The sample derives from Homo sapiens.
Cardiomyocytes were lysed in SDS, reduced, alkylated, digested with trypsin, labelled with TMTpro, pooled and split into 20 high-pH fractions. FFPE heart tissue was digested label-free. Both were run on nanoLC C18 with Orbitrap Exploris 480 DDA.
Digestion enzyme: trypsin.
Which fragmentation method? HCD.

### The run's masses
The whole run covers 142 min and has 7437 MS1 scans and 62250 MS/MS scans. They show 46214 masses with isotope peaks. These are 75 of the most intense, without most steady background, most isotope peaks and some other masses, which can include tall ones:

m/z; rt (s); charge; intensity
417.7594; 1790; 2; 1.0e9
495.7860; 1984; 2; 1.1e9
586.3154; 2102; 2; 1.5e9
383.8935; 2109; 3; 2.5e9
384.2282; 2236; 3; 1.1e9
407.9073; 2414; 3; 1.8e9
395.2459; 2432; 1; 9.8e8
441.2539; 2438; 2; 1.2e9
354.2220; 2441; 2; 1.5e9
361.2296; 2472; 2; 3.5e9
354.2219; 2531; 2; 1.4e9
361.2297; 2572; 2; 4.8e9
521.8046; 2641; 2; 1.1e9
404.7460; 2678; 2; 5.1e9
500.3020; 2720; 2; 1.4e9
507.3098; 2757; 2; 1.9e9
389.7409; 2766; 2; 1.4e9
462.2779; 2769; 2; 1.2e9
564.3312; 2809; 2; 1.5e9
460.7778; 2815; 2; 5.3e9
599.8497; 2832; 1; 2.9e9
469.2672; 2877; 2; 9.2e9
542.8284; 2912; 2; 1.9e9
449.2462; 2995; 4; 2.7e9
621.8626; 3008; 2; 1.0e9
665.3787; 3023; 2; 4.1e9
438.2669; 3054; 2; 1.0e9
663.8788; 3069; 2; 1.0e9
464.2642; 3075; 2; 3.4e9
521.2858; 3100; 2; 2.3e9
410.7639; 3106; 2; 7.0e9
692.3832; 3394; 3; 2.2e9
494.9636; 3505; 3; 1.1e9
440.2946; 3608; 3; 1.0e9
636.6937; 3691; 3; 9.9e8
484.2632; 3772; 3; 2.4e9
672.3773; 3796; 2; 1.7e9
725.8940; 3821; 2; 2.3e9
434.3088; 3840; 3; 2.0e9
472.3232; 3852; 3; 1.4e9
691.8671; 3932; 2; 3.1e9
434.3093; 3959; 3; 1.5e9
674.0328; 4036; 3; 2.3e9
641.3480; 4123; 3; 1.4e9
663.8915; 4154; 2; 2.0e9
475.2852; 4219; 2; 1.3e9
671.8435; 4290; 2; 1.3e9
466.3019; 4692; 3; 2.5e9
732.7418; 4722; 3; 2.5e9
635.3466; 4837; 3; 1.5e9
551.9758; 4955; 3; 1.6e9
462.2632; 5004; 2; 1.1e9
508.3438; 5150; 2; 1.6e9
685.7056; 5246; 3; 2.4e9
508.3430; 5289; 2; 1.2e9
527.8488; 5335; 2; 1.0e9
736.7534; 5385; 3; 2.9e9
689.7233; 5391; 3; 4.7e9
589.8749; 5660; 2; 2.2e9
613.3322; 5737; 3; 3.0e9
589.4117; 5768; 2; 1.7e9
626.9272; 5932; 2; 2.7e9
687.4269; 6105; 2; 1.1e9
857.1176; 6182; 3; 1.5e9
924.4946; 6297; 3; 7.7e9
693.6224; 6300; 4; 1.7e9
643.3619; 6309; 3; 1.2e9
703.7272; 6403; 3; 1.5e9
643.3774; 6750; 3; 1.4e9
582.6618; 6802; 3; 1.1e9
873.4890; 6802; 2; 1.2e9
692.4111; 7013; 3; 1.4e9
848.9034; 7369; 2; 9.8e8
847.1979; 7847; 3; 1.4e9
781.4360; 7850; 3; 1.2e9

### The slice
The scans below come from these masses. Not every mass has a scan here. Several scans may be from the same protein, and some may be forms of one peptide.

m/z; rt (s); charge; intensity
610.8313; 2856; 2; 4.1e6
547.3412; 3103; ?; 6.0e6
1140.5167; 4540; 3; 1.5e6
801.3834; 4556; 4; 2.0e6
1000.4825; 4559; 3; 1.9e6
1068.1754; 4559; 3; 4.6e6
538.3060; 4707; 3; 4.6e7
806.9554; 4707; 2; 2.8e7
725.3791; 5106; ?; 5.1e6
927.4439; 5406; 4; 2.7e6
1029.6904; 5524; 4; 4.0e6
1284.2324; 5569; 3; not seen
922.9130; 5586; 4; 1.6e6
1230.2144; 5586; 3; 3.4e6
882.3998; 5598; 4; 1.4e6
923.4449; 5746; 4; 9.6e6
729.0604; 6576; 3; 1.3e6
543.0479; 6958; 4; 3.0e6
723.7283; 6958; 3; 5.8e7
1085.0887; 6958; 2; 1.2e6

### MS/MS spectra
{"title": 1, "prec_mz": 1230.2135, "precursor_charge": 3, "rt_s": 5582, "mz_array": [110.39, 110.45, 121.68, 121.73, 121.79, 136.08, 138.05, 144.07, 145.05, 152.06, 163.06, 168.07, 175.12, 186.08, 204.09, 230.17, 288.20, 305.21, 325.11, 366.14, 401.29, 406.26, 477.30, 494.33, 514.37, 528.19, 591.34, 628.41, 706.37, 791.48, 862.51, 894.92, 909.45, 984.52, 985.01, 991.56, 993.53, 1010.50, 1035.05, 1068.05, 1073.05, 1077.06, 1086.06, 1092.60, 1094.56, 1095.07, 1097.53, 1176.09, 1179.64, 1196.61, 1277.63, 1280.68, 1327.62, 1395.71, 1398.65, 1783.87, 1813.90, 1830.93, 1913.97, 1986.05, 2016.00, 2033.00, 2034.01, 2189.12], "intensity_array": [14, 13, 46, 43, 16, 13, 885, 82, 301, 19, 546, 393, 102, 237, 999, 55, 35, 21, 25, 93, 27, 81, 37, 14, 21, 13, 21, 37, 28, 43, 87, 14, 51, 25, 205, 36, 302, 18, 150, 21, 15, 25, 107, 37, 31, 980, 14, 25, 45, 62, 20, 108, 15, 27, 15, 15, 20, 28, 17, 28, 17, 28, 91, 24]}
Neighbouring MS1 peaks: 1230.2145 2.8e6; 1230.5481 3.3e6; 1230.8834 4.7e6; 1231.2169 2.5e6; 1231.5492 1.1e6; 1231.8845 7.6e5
Annotation:
ion	m/z
y1 +R	175.12
y2 +L	288.20
y3 +L	401.29
y4 +L	514.37
y5 +N	628.41
y6 +Y	791.48
y7 +A	862.51
y8 +E	991.56
y9 +T	1092.60
y10 +S	1179.64
y11 +T	1280.68
y12 +D	1395.71
b1 +[+304.2071]-T	406.26
b2 +A	477.30
b3 +N	591.34
b4 +D	706.37
HexNAc fragment oxonium	138.05
HexNAc fragment oxonium	144.07
HexNAc-2H2O oxonium	168.07
HexNAc-H2O oxonium	186.08
HexNAc oxonium	204.09
HexHexNAc oxonium	366.14
Hex2HexNAc oxonium	528.19
Y0^2	993.53
Y1^2	1095.07
Y2^2	1196.61
Y3^2	1277.63
Y0	1986.05
Y1	2189.12
Y immonium	136.08
cleaved tag	305.21
Peptide call: [+304.2071]-TAN[+1702.5813]DTSTEAYNLLLR
Est. probability: 0.90
Close rivals: n/a
Source protein: Laminin subunit gamma-1 (LAMC1, P11047)

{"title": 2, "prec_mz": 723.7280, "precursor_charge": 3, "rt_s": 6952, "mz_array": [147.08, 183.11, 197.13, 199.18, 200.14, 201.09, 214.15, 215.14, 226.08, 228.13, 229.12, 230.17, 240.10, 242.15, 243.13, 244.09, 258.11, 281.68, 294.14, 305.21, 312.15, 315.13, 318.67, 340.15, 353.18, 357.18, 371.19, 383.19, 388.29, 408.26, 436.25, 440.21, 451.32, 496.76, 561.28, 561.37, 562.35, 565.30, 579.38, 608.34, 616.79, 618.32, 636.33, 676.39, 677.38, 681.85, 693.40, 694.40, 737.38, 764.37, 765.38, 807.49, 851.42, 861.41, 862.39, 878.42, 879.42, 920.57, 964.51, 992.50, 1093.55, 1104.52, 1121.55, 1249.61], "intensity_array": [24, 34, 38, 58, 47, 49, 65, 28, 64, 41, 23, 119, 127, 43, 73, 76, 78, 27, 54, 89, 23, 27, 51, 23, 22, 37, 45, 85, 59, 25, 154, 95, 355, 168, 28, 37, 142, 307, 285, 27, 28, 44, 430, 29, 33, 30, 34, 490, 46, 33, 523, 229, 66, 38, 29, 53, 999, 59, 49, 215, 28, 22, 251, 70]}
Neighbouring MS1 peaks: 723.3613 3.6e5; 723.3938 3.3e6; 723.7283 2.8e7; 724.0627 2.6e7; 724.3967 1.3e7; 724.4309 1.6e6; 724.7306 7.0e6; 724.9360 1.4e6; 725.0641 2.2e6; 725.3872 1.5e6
Annotation:
ion	m/z
y1 +K[+304.2071]	451.32
y2 +Q	579.38
y3 +D	694.40
y4 +I	807.49
y5 +L	920.57
b1 +[+304.2071]-M	436.25
b2 +E	565.30
b3 +A	636.33
b4 +E	765.38
b5 +N	879.42
b6 +L	992.50
b7 +E	1121.55
b8 +Q	1249.61
y2-18	561.37
y2-17	562.35
y2-17^2	281.68
y3-18	676.39
y3-17	677.38
b3-18	618.32
b5-18	861.41
b5-17	862.39
b7-17	1104.52
a1	408.26
a3	608.34
a4	737.38
a5	851.42
a6	964.51
a7	1093.55
internal NL-28	200.14
internal EA	201.09
internal QL-28	214.15
internal LE-28	215.14
internal EN-18	226.08
internal NL	228.13
internal ID	229.12
internal EQ-18	240.10
internal QL	242.15
internal LE	243.13
internal EN	244.09
internal EQ	258.11
internal AEN	315.13
internal LEQ-18	353.18
internal ENL	357.18
internal LEQ	371.19
cleaved tag	305.21
Peptide call: [+304.2071]-MEAENLEQLIDQK[+304.2071]
Est. probability: 0.99
Close rivals: n/a
Source protein: Laminin subunit gamma-1 (LAMC1, P11047)

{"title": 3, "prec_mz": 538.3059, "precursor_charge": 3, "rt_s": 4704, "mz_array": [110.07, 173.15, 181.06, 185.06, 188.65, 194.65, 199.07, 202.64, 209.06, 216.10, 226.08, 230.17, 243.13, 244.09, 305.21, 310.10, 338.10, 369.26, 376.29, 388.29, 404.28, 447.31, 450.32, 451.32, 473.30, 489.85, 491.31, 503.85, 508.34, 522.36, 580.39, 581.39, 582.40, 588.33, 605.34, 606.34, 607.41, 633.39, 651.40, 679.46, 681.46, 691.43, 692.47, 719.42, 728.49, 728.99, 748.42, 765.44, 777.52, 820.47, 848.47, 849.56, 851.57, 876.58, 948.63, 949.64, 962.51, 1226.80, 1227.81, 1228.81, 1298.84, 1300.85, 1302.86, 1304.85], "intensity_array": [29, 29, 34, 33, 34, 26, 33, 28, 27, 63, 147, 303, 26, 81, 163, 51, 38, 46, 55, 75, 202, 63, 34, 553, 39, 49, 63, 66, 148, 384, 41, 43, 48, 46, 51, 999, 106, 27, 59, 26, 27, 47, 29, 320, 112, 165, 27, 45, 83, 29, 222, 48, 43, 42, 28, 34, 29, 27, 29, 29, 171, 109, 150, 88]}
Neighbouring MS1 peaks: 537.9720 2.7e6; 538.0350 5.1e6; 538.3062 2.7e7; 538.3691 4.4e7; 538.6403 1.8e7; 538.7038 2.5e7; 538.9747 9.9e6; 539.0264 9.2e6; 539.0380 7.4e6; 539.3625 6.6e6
Annotation:
ion	m/z
y1 +K[+304.2071]	451.32
y2 +A	522.36
y3 +E	651.40
y4 +N	765.44
b1 +[+304.2071]-V	404.28
b2 +S	491.31
b3 +D	606.34
b4 +L	719.42
b5 +E	848.47
b6 +N	962.51
y3-18	633.39
y4-17	748.42
b2-18	473.30
b3-18	588.33
a1	376.29
a4	691.43
a5	820.47
internal EN-28	216.10
internal EN-18	226.08
internal LE	243.13
internal EN	244.09
cleaved tag	305.21
Peptide call: [+304.2071]-VSDLENEAK[+304.2071]
Est. probability: 0.99
Close rivals: n/a
Source protein: Laminin subunit gamma-1 (LAMC1, P11047)

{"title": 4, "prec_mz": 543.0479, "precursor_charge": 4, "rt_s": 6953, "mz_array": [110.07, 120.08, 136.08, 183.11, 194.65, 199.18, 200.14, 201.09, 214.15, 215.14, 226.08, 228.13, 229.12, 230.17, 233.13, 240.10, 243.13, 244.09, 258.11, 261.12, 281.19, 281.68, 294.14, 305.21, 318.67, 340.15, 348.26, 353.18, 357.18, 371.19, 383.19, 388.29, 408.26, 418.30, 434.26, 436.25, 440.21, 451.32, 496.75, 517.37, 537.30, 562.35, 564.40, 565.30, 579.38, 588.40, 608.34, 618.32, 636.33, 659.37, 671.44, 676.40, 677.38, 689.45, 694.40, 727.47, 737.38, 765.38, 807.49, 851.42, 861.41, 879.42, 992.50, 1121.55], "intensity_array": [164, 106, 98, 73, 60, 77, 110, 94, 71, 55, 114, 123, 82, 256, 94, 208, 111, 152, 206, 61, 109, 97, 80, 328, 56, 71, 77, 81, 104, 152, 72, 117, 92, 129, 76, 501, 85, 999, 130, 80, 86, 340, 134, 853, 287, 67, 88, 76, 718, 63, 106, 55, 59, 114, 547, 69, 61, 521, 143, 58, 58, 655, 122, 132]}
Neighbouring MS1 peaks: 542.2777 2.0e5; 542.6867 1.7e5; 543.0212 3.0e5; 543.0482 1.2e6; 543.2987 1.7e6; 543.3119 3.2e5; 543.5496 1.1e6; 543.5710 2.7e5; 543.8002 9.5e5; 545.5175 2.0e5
The same neutral mass as scan 2, at another charge and at about the same time. The peaks in common include that scan's b4, b5, b6, b7, y1, y2, y3 and y4.
Annotation:
ion	m/z
y1 +K[+304.2071]	451.32
y2 +Q	579.38
y3 +D	694.40
y4 +I	807.49
b1 +[+304.2071]-M	436.25
b2 +E	565.30
b3 +A	636.33
b4 +E	765.38
b5 +N	879.42
b6 +L	992.50
b7 +E	1121.55
y2-17	562.35
y2-17^2	281.68
y3-18	676.40
y3-17	677.38
b3-18	618.32
b5-18	861.41
a1	408.26
a2	537.30
a3	608.34
a4	737.38
a5	851.42
internal NL-28	200.14
internal EA	201.09
internal LE-28	215.14
internal EN-18	226.08
internal NL	228.13
internal ID	229.12
internal EQ-18	240.10
internal LE	243.13
internal EN	244.09
internal EQ	258.11
internal LEQ-18	353.18
internal ENL	357.18
internal LEQ	371.19
cleaved tag	305.21
Peptide call: [+304.2071]-MEAENLEQLIDQK[+304.2071]
Est. probability: 0.99
Close rivals: n/a
Source protein: Laminin subunit gamma-1 (LAMC1, P11047)

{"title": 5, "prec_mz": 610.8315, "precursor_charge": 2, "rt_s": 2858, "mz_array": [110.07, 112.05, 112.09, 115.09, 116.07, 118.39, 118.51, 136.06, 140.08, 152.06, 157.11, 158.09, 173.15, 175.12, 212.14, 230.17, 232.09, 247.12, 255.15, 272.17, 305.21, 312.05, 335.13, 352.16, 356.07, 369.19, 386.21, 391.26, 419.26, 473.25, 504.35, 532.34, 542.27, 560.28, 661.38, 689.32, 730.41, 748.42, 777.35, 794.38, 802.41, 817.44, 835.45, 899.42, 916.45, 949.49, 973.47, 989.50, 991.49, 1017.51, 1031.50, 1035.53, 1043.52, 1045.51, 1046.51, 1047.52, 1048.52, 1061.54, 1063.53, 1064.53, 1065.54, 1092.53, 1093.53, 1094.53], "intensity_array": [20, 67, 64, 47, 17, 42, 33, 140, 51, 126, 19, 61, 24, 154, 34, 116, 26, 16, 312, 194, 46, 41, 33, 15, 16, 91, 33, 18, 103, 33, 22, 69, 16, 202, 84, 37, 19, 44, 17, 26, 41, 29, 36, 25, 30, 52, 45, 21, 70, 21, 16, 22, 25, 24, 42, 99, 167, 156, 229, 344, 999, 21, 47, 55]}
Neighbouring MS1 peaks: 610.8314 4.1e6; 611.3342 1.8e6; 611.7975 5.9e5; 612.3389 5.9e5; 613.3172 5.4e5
Annotation:
ion	m/z
y1 +R	175.12
y2 +P	272.17
y3 +N	386.21
y4 +S	473.25
y5 +S	560.28
y6 +E	689.32
y7 +L	802.41
b1 +[+304.2071]-N	419.26
b2 +L	532.34
b3 +E	661.38
b4 +S	748.42
b5 +S	835.45
b6 +N	949.49
y1-18	157.11
y1-17	158.09
y2-17	255.15
y3-17	369.19
y5-18	542.27
b4-18	730.41
b5-18	817.44
a1	391.26
a2	504.35
R-17 immonium	112.09
cleaved tag	305.21
Peptide call: [+304.2071]-NLESSNPR
Est. probability: 0.99
Close rivals: n/a
Source protein: Laminin subunit gamma-1 (LAMC1, P11047)

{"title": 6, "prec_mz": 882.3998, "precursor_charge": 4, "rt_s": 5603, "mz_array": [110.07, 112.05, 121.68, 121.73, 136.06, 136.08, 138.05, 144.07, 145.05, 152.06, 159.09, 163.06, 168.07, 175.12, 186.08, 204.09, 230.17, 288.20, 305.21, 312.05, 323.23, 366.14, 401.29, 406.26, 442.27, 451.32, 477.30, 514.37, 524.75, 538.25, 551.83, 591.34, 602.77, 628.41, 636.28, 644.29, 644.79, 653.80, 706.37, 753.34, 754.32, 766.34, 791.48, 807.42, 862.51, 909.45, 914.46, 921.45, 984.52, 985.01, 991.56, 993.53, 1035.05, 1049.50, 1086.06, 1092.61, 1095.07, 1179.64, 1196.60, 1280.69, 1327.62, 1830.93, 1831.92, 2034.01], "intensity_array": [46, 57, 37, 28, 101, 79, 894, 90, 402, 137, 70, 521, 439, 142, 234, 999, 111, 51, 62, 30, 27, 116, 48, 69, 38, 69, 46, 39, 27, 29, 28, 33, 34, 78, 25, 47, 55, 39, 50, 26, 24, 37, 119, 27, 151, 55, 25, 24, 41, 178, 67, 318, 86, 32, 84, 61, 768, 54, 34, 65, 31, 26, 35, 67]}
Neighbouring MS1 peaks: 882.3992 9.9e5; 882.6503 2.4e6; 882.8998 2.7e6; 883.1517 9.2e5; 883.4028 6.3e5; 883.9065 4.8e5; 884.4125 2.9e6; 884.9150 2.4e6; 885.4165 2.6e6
Annotation:
ion	m/z
y1 +R	175.12
y2 +L	288.20
y3 +L	401.29
y4 +L	514.37
y5 +N	628.41
y6 +Y	791.48
y7 +A	862.51
y8 +E	991.56
y9 +T	1092.61
y10 +S	1179.64
y11 +T	1280.69
b1 +[+304.2071]-T	406.26
b2 +A	477.30
b3 +N	591.34
b4 +D	706.37
b5 +T	807.42
HexNAc fragment oxonium	138.05
HexNAc fragment oxonium	144.07
HexNAc-2H2O oxonium	168.07
HexNAc-H2O oxonium	186.08
HexNAc oxonium	204.09
HexHexNAc oxonium	366.14
Y0^2	993.53
Y1^2	1095.07
Y2^2	1196.60
Y immonium	136.08
cleaved tag	305.21
Peptide call: [+304.2071]-TAN[+1540.5285]DTSTEAYNLLLR
Est. probability: 0.90
Close rivals: n/a
Source protein: Laminin subunit gamma-1 (LAMC1, P11047)

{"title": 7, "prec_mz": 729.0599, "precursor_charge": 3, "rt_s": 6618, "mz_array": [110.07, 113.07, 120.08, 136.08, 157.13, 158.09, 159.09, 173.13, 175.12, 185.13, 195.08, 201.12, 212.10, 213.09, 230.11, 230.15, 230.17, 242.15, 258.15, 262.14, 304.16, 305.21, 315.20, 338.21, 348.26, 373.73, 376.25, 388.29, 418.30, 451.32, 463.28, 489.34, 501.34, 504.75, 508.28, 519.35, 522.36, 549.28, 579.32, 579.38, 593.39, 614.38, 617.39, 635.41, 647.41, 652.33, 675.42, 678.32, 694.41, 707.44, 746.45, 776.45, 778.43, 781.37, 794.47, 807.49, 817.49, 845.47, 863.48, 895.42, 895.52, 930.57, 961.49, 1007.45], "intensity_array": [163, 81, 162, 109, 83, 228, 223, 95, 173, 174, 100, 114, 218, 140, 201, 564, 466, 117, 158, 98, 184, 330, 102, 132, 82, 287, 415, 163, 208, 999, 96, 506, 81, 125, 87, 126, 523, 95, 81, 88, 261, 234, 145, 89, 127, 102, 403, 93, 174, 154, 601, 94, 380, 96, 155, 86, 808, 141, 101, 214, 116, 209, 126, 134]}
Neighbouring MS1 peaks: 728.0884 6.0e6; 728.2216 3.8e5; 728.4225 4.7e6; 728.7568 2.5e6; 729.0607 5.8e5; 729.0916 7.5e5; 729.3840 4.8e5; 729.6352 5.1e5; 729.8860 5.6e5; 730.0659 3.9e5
Compared with scan 4, this peptide measures about 16.00 Da heavier. The peaks in common include scan 4's y1, y2, y3 and y4. Moved by the same mass: scan 4's b3 to 652.33, b4 to 781.37, b5 to 895.42.
Annotation:
ion	m/z
y1 +K[+304.2071]	451.32
y2 +Q	579.38
y3 +D	694.41
y4 +I	807.49
b3 +[+304.2071]-M[+15.9949]EA	652.33
b4 +E	781.37
b5 +N	895.42
cleaved tag	305.21
Peptide call: [+304.2071]-M[+15.9949]EAENLEQLIDQK[+304.2071]
Est. probability: 0.90
Close rivals: n/a
Source protein: Laminin subunit gamma-1 (LAMC1, P11047)
Probable second peptide in the scan: [+304.2071]-AIWAALQTQTSNAAK[+304.2071] [z=3] - b2 489.34, y2 522.36, y3 593.39, b3 675.42, y4 707.44, b4 746.45, y5 794.47, b5 817.49, y6 895.52, b6 930.57

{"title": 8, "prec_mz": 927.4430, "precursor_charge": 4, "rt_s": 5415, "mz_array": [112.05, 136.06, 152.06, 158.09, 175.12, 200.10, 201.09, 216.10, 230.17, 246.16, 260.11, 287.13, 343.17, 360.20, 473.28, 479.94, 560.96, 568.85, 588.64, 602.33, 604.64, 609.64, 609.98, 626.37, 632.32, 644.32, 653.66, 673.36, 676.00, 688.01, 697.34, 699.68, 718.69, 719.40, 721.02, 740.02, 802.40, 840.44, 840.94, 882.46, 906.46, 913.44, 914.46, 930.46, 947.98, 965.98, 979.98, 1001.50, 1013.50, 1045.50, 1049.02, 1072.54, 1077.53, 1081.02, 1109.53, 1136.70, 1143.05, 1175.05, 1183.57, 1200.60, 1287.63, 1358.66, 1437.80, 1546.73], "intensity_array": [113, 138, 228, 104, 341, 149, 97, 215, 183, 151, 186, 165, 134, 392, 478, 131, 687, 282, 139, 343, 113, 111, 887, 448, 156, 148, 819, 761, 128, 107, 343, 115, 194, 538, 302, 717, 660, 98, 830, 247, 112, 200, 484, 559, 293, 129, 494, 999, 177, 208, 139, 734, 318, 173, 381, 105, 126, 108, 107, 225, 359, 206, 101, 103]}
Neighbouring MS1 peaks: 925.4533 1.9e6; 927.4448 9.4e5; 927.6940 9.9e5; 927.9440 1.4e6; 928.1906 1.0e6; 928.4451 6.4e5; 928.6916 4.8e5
Annotation:
ion	m/z
y1 +R	175.12
y2 +A	246.16
y3 +N	360.20
y4 +I	473.28
y5 +E	602.33
y6 +A	673.36
y7 +E	802.40
y8 +Q	930.46
y9 +A	1001.50
y10 +A	1072.54
y11 +Q	1200.60
y12 +S	1287.63
y12^2	644.32
y13 +A	1358.66
y15 +GM	1546.73
b4	1136.70
b4^2	568.85
b5^2 +D	626.37
b7 +AD	1437.80
b7^2	719.40
b7^3	479.94
b9^2 +QD	840.94
b9^3	560.96
b10^2 +M[+15.9949]	914.46
b10^3	609.98
b11^2 +M	979.98
b11^3	653.66
b12^2 +M	1045.50
b12^3	697.34
b13^2 +A	1081.02
b13^3	721.02
b14^2 +G	1109.53
b14^3	740.02
b15^2 +M	1175.05
y1-17	158.09
y3-17	343.17
y8-17	913.44
y11-17	1183.57
internal QA	200.10
internal EA	201.09
internal SQ	216.10
internal MAG	260.11
internal ASQ	287.13
Peptide call: [+304.2071]-RK[+304.2071]QDDADQDM[+15.9949]MMAGMASQAAQEAEINAR
Est. probability: 0.80
Close rivals: [+304.2071]-RK[+304.2071]QDDADQDMM[+15.9949]MAGMASQAAQEAEINAR - 0.15
Positional isomers that this scan does not fully resolve.
Source protein: Laminin subunit gamma-1 (LAMC1, P11047)

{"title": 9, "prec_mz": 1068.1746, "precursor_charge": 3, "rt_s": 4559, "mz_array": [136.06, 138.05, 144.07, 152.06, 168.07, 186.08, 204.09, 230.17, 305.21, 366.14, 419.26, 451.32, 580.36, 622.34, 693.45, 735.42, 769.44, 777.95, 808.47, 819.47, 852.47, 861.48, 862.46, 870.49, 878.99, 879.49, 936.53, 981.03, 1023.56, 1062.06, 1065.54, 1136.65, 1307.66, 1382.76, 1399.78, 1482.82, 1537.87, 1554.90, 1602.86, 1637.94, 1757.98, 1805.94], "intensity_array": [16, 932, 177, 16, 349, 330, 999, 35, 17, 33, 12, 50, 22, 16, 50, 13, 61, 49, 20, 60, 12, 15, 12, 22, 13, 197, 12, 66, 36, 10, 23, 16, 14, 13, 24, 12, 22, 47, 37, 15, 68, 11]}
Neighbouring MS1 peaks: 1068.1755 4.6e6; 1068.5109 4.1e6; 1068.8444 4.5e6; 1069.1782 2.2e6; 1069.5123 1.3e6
Annotation:
ion	m/z
y1 +K[+304.2071]	451.32
y2 +E	580.36
y3 +L	693.45
y4 +D	808.47
y5 +Q	936.53
y6 +S	1023.56
y7 +I	1136.65
b1 +[+304.2071]-N	419.26
b5	862.46
HexNAc fragment oxonium	138.05
HexNAc fragment oxonium	144.07
HexNAc-2H2O oxonium	168.07
HexNAc-H2O oxonium	186.08
HexNAc oxonium	204.09
HexHexNAc oxonium	366.14
Y0^2	777.95
Y1^2	879.49
Y2^2	981.03
Y3^2	1062.06
Y0	1554.90
Y1	1757.98
cleaved tag	305.21
Peptide call: [+304.2071]-NISQDLEK[+304.2071] plus an N-glycan near 1648 Da; its composition is open
Est. probability: 0.90
Close rivals: n/a
Source protein: Laminin subunit gamma-1 (LAMC1, P11047)

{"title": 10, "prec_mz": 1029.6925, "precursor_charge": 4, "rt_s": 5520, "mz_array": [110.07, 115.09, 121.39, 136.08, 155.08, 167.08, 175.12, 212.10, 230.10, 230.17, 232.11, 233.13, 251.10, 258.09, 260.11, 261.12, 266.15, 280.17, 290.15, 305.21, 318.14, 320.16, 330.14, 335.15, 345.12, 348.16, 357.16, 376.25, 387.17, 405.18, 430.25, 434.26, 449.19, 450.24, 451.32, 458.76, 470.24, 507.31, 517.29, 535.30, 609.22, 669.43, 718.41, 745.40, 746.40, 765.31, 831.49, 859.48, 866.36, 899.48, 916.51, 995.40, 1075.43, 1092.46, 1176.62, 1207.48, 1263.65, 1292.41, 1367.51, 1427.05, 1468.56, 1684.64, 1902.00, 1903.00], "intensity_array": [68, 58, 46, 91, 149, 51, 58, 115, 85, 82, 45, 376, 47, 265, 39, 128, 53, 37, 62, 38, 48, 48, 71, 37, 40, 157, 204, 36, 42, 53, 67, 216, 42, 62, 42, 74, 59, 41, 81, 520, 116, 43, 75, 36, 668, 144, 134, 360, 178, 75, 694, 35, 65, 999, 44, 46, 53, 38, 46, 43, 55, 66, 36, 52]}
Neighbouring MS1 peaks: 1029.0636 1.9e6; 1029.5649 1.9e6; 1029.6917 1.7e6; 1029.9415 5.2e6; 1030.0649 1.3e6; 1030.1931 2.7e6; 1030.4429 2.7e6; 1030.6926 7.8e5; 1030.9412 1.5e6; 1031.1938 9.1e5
Annotation:
ion	m/z
y1 +R	175.12
y2 +C[+57.0215]	335.15
y3 +N	449.19
y4 +C[+57.0215]	609.22
y6 +GV	765.31
y7 +T	866.36
y8 +E	995.40
y9 +P	1092.46
y10 +D	1207.48
y11 +C[+57.0215]	1367.51
y12 +T	1468.56
y14 +SE	1684.64
y24^2	1427.05
b1 +[+304.2071]-E	434.26
b2 +T	535.30
b4 +PN	746.40
b5 +L	859.48
b6 +G	916.51
b8 +PY	1176.62
b9 +S	1263.65
y9-17	1075.43
b2-18	517.29
b6-17	899.48
a2	507.31
a4	718.41
a5	831.49
internal GP	155.08
internal PN	212.10
internal PC[+57.0215]-28	230.10
internal C[+57.0215]V-28	232.11
internal PY-28	233.13
internal YS	251.10
internal PC[+57.0215]	258.09
internal C[+57.0215]V	260.11
internal PY	261.12
internal GPY	318.14
internal PYS-18	330.14
internal SPC[+57.0215]	345.12
internal PYS	348.16
internal PC[+57.0215]V	357.16
internal GPYS	405.18
internal PC[+57.0215]VL	470.24
H immonium	110.07
Y immonium	136.08
cleaved tag	305.21
Peptide call: [+304.2071]-ETPNLGPYSPC[+57.0215]VLC[+57.0215]AC[+57.0215]NGHSETC[+57.0215]DPETGVC[+57.0215]NC[+57.0215]R
Est. probability: 0.99
Close rivals: n/a
Source protein: Laminin subunit gamma-1 (LAMC1, P11047)

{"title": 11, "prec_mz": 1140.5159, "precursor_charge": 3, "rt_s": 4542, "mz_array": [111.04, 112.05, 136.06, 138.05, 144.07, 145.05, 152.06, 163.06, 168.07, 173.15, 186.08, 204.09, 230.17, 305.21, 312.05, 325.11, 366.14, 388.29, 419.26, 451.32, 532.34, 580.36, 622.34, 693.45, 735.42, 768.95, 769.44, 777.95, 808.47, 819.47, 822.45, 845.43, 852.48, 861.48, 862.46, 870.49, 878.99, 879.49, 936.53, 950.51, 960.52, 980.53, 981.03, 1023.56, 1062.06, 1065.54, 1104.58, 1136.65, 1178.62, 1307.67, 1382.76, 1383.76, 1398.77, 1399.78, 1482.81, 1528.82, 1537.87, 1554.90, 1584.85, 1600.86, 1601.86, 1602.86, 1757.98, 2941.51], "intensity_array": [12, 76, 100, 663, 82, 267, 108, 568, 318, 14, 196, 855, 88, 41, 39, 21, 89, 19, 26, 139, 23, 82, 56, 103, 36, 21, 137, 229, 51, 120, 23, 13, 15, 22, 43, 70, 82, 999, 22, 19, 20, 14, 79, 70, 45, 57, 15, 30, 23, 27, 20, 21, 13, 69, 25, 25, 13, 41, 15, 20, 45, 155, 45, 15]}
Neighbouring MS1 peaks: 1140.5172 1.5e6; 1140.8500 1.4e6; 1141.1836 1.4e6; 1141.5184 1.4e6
Annotation:
ion	m/z
y1 +K[+304.2071]	451.32
y2 +E	580.36
y3 +L	693.45
y4 +D	808.47
y5 +Q	936.53
y6 +S	1023.56
y7 +I	1136.65
b1 +[+304.2071]-N	419.26
b2 +I	532.34
b5 +SQD	862.46
b7 +LE	1104.58
b5-17	845.43
HexNAc fragment oxonium	138.05
HexNAc fragment oxonium	144.07
HexNAc-2H2O oxonium	168.07
HexNAc-H2O oxonium	186.08
HexNAc oxonium	204.09
HexHexNAc oxonium	366.14
Y0^2	777.95
Y1^2	879.49
Y2^2	981.03
Y3^2	1062.06
Y0	1554.90
Y1	1757.98
cleaved tag	305.21
Peptide call: [+304.2071]-N[+1864.6342]ISQDLEK[+304.2071]
Est. probability: 0.90
Close rivals: n/a
Source protein: Laminin subunit gamma-1 (LAMC1, P11047)

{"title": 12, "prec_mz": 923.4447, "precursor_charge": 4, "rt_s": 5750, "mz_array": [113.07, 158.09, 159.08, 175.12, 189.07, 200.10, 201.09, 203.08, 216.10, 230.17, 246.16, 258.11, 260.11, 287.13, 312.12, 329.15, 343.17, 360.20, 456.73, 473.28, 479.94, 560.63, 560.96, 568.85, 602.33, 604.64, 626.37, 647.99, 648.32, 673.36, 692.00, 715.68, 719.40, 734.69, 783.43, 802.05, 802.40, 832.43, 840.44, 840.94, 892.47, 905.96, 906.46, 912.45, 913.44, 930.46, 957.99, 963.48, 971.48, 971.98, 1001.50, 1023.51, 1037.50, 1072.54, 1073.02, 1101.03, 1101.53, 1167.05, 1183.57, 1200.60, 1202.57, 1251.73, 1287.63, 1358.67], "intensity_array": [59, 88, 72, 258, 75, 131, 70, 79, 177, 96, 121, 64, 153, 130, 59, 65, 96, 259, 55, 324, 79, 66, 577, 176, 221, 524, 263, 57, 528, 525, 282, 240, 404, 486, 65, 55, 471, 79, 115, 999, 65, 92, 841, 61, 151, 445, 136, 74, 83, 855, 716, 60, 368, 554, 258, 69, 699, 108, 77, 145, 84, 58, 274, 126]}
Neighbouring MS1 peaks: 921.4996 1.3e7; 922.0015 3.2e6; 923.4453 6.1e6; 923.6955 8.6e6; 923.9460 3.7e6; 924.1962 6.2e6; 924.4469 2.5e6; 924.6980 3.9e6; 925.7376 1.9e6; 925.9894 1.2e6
Annotation:
ion	m/z
y1 +R	175.12
y2 +A	246.16
y3 +N	360.20
y4 +I	473.28
y5 +E	602.33
y6 +A	673.36
y7 +E	802.40
y8 +Q	930.46
y9 +A	1001.50
y10 +A	1072.54
y11 +Q	1200.60
y12 +S	1287.63
y13 +A	1358.67
b4^2	568.85
b5 +D	1251.73
b5^2	626.37
b7^2 +AD	719.40
b7^3	479.94
b8^2 +Q	783.43
b9^2 +D	840.94
b9^3	560.96
b10^2 +M	906.46
b10^3	604.64
b11^2 +M	971.98
b11^3	648.32
b12^2 +M	1037.50
b12^3	692.00
b13^2 +A	1073.02
b13^3	715.68
b14^2 +G	1101.53
b14^3	734.69
b15^2 +M	1167.05
b16^2 +A	1202.57
b16^3	802.05
y1-17	158.09
y3-17	343.17
y8-18	912.45
y8-17	913.44
y8-18^2	456.73
y11-17	1183.57
b9-17^2	832.43
b11-17^2	963.48
internal AS	159.08
internal GM	189.07
internal QA	200.10
internal EA	201.09
internal MA	203.08
internal SQ	216.10
internal QE	258.11
internal MAG	260.11
internal ASQ	287.13
internal AQE	329.15
Peptide call: [+304.2071]-RK[+304.2071]QDDADQDMMMAGMASQAAQEAEINAR
Est. probability: 0.99
Close rivals: n/a
Source protein: Laminin subunit gamma-1 (LAMC1, P11047)

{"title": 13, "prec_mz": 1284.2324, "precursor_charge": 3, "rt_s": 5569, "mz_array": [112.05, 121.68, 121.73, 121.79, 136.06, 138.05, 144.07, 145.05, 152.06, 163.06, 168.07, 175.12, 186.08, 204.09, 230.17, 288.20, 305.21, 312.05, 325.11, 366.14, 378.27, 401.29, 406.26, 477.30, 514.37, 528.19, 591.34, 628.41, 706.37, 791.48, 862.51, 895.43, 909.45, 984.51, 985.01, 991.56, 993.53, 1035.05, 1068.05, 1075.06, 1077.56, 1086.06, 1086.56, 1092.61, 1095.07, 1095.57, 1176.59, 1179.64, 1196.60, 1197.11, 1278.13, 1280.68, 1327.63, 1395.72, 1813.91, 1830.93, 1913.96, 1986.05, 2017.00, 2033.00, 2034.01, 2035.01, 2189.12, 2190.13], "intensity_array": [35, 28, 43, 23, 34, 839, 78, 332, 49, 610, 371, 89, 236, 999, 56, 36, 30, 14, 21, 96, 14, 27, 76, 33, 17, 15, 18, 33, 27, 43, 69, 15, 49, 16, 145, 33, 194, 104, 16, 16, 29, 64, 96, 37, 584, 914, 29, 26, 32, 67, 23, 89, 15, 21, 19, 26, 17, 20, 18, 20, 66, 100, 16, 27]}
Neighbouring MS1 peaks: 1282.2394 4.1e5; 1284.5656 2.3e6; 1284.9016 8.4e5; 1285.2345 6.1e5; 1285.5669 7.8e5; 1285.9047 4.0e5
Annotation:
ion	m/z
y1 +R	175.12
y2 +L	288.20
y3 +L	401.29
y4 +L	514.37
y5 +N	628.41
y6 +Y	791.48
y7 +A	862.51
y8 +E	991.56
y9 +T	1092.61
y10 +S	1179.64
y11 +T	1280.68
y12 +D	1395.72
b1 +[+304.2071]-T	406.26
b2 +A	477.30
b3 +N	591.34
b4 +D	706.37
a1	378.27
HexNAc fragment oxonium	138.05
HexNAc fragment oxonium	144.07
HexNAc-2H2O oxonium	168.07
HexNAc-H2O oxonium	186.08
HexNAc oxonium	204.09
HexHexNAc oxonium	366.14
Hex2HexNAc oxonium	528.19
Y0^2	993.53
Y1^2	1095.07
Y2^2	1196.60
Y0	1986.05
Y1	2189.12
cleaved tag	305.21
Y1^2+i	1095.57
Y2^2+i	1197.11
Y1+i	2190.13
Peptide call: [+304.2071]-TAN[+1864.6342]DTSTEAYNLLLR
Est. probability: 0.90
Close rivals: n/a
Source protein: Laminin subunit gamma-1 (LAMC1, P11047)

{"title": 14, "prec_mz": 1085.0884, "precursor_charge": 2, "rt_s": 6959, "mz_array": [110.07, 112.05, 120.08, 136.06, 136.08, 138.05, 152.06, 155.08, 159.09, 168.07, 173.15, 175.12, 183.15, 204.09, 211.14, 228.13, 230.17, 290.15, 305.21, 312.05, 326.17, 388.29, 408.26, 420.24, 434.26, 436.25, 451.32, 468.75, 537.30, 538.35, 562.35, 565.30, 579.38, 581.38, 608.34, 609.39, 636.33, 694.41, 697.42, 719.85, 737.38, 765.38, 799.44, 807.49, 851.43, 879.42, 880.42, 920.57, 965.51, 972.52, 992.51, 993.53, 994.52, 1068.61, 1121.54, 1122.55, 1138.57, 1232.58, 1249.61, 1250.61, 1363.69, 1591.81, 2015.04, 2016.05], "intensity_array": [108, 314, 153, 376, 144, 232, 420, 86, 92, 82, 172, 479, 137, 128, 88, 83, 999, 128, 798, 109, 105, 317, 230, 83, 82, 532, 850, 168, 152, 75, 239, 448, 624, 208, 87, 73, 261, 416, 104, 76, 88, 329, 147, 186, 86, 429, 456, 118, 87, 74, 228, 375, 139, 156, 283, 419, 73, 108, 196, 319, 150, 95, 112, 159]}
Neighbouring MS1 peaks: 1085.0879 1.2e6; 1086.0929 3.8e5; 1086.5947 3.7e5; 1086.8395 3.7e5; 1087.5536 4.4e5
Same neutral mass as scan 2, at another charge and at about the same time. Recurring here: scan 2's b6, b7, b8, y1, y2, y3, y4 and y5.
Annotation:
ion	m/z
y1 +K[+304.2071]	451.32
y2 +Q	579.38
y3 +D	694.41
y4 +I	807.49
y5 +L	920.57
b1 +[+304.2071]-M	436.25
b2 +E	565.30
b3 +A	636.33
b4 +E	765.38
b5 +N	879.42
b6 +L	992.51
b7 +E	1121.54
b8 +Q	1249.61
y2-17	562.35
b8-17	1232.58
a1	408.26
a2	537.30
a3	608.34
a4	737.38
a5	851.43
cleaved tag	305.21
b5+i	880.42
Peptide call: [+304.2071]-MEAENLEQLIDQK[+304.2071]
Est. probability: 0.99
Close rivals: n/a
Source protein: Laminin subunit gamma-1 (LAMC1, P11047)

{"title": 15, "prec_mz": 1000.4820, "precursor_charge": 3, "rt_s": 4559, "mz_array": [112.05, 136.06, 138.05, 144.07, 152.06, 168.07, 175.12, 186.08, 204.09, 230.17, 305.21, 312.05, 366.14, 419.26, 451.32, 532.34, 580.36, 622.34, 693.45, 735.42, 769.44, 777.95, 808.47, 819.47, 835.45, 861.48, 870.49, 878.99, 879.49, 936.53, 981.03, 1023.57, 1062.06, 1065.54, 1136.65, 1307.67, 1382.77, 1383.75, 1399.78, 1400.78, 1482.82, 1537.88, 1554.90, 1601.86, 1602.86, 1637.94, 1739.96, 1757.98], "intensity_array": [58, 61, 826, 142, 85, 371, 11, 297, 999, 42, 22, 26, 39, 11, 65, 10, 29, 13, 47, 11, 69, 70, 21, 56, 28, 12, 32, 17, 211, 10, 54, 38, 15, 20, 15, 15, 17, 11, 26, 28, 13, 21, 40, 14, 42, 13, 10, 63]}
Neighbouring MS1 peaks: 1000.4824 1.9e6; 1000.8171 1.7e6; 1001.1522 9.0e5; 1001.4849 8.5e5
Annotation:
ion	m/z
y1 +K[+304.2071]	451.32
y2 +E	580.36
y3 +L	693.45
y4 +D	808.47
y5 +Q	936.53
y6 +S	1023.57
y7 +I	1136.65
b1 +[+304.2071]-N	419.26
b2 +I	532.34
HexNAc fragment oxonium	138.05
HexNAc fragment oxonium	144.07
HexNAc-2H2O oxonium	168.07
HexNAc-H2O oxonium	186.08
HexNAc oxonium	204.09
HexHexNAc oxonium	366.14
Y0^2	777.95
Y1^2	879.49
Y2^2	981.03
Y3^2	1062.06
Y0	1554.90
Y1	1757.98
cleaved tag	305.21
Peptide call: [+304.2071]-NISQDLEK[+304.2071], glycosylated (about 1445 Da of glycan, composition uncertain)
Est. probability: 0.90
Close rivals: n/a
Source protein: Laminin subunit gamma-1 (LAMC1, P11047)

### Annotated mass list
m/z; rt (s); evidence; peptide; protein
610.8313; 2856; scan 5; [+304.2071]-NLESSNPR; LAMC1
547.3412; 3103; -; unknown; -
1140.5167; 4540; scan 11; [+304.2071]-N[+1864.6342]ISQDLEK[+304.2071]; LAMC1
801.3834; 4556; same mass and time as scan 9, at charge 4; [+304.2071]-NISQDLEK[+304.2071], glycosylated (about 1648 Da of glycan, composition uncertain); LAMC1
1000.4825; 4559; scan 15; [+304.2071]-NISQDLEK[+304.2071], glycosylated (about 1445 Da of glycan, composition uncertain); LAMC1
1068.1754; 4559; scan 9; [+304.2071]-NISQDLEK[+304.2071], glycosylated (about 1648 Da of glycan, composition uncertain); LAMC1
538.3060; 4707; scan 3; [+304.2071]-VSDLENEAK[+304.2071]; LAMC1
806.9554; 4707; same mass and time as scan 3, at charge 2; [+304.2071]-VSDLENEAK[+304.2071]; LAMC1
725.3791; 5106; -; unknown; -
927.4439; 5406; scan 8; [+304.2071]-RK[+304.2071]QDDADQDM[+15.9949]MMAGMASQAAQEAEINAR (site uncertain); LAMC1
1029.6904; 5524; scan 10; [+304.2071]-ETPNLGPYSPC[+57.0215]VLC[+57.0215]AC[+57.0215]NGHSETC[+57.0215]DPETGVC[+57.0215]NC[+57.0215]R; LAMC1
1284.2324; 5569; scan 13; [+304.2071]-TAN[+1864.6342]DTSTEAYNLLLR; LAMC1
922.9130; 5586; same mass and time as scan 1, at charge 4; [+304.2071]-TAN[+1702.5813]DTSTEAYNLLLR; LAMC1
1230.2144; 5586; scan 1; [+304.2071]-TAN[+1702.5813]DTSTEAYNLLLR; LAMC1
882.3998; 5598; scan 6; [+304.2071]-TAN[+1540.5285]DTSTEAYNLLLR; LAMC1
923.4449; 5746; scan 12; [+304.2071]-RK[+304.2071]QDDADQDMMMAGMASQAAQEAEINAR; LAMC1
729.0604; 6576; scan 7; [+304.2071]-M[+15.9949]EAENLEQLIDQK[+304.2071]; LAMC1
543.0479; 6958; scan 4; [+304.2071]-MEAENLEQLIDQK[+304.2071]; LAMC1
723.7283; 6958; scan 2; [+304.2071]-MEAENLEQLIDQK[+304.2071]; LAMC1
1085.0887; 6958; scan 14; [+304.2071]-MEAENLEQLIDQK[+304.2071]; LAMC1

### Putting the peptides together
- Scans 1, 2, 3, 4, 5, 6, 7, 8, 9, 10, 11, 12, 13, 14 and 15: 7 peptides of Laminin subunit gamma-1 (LAMC1, P11047). These scans cover residues 483-490, 711-743, 1203-1217, 1241-1248, 1291-1303, 1477-1504 and 1558-1566 of its 1609 residues.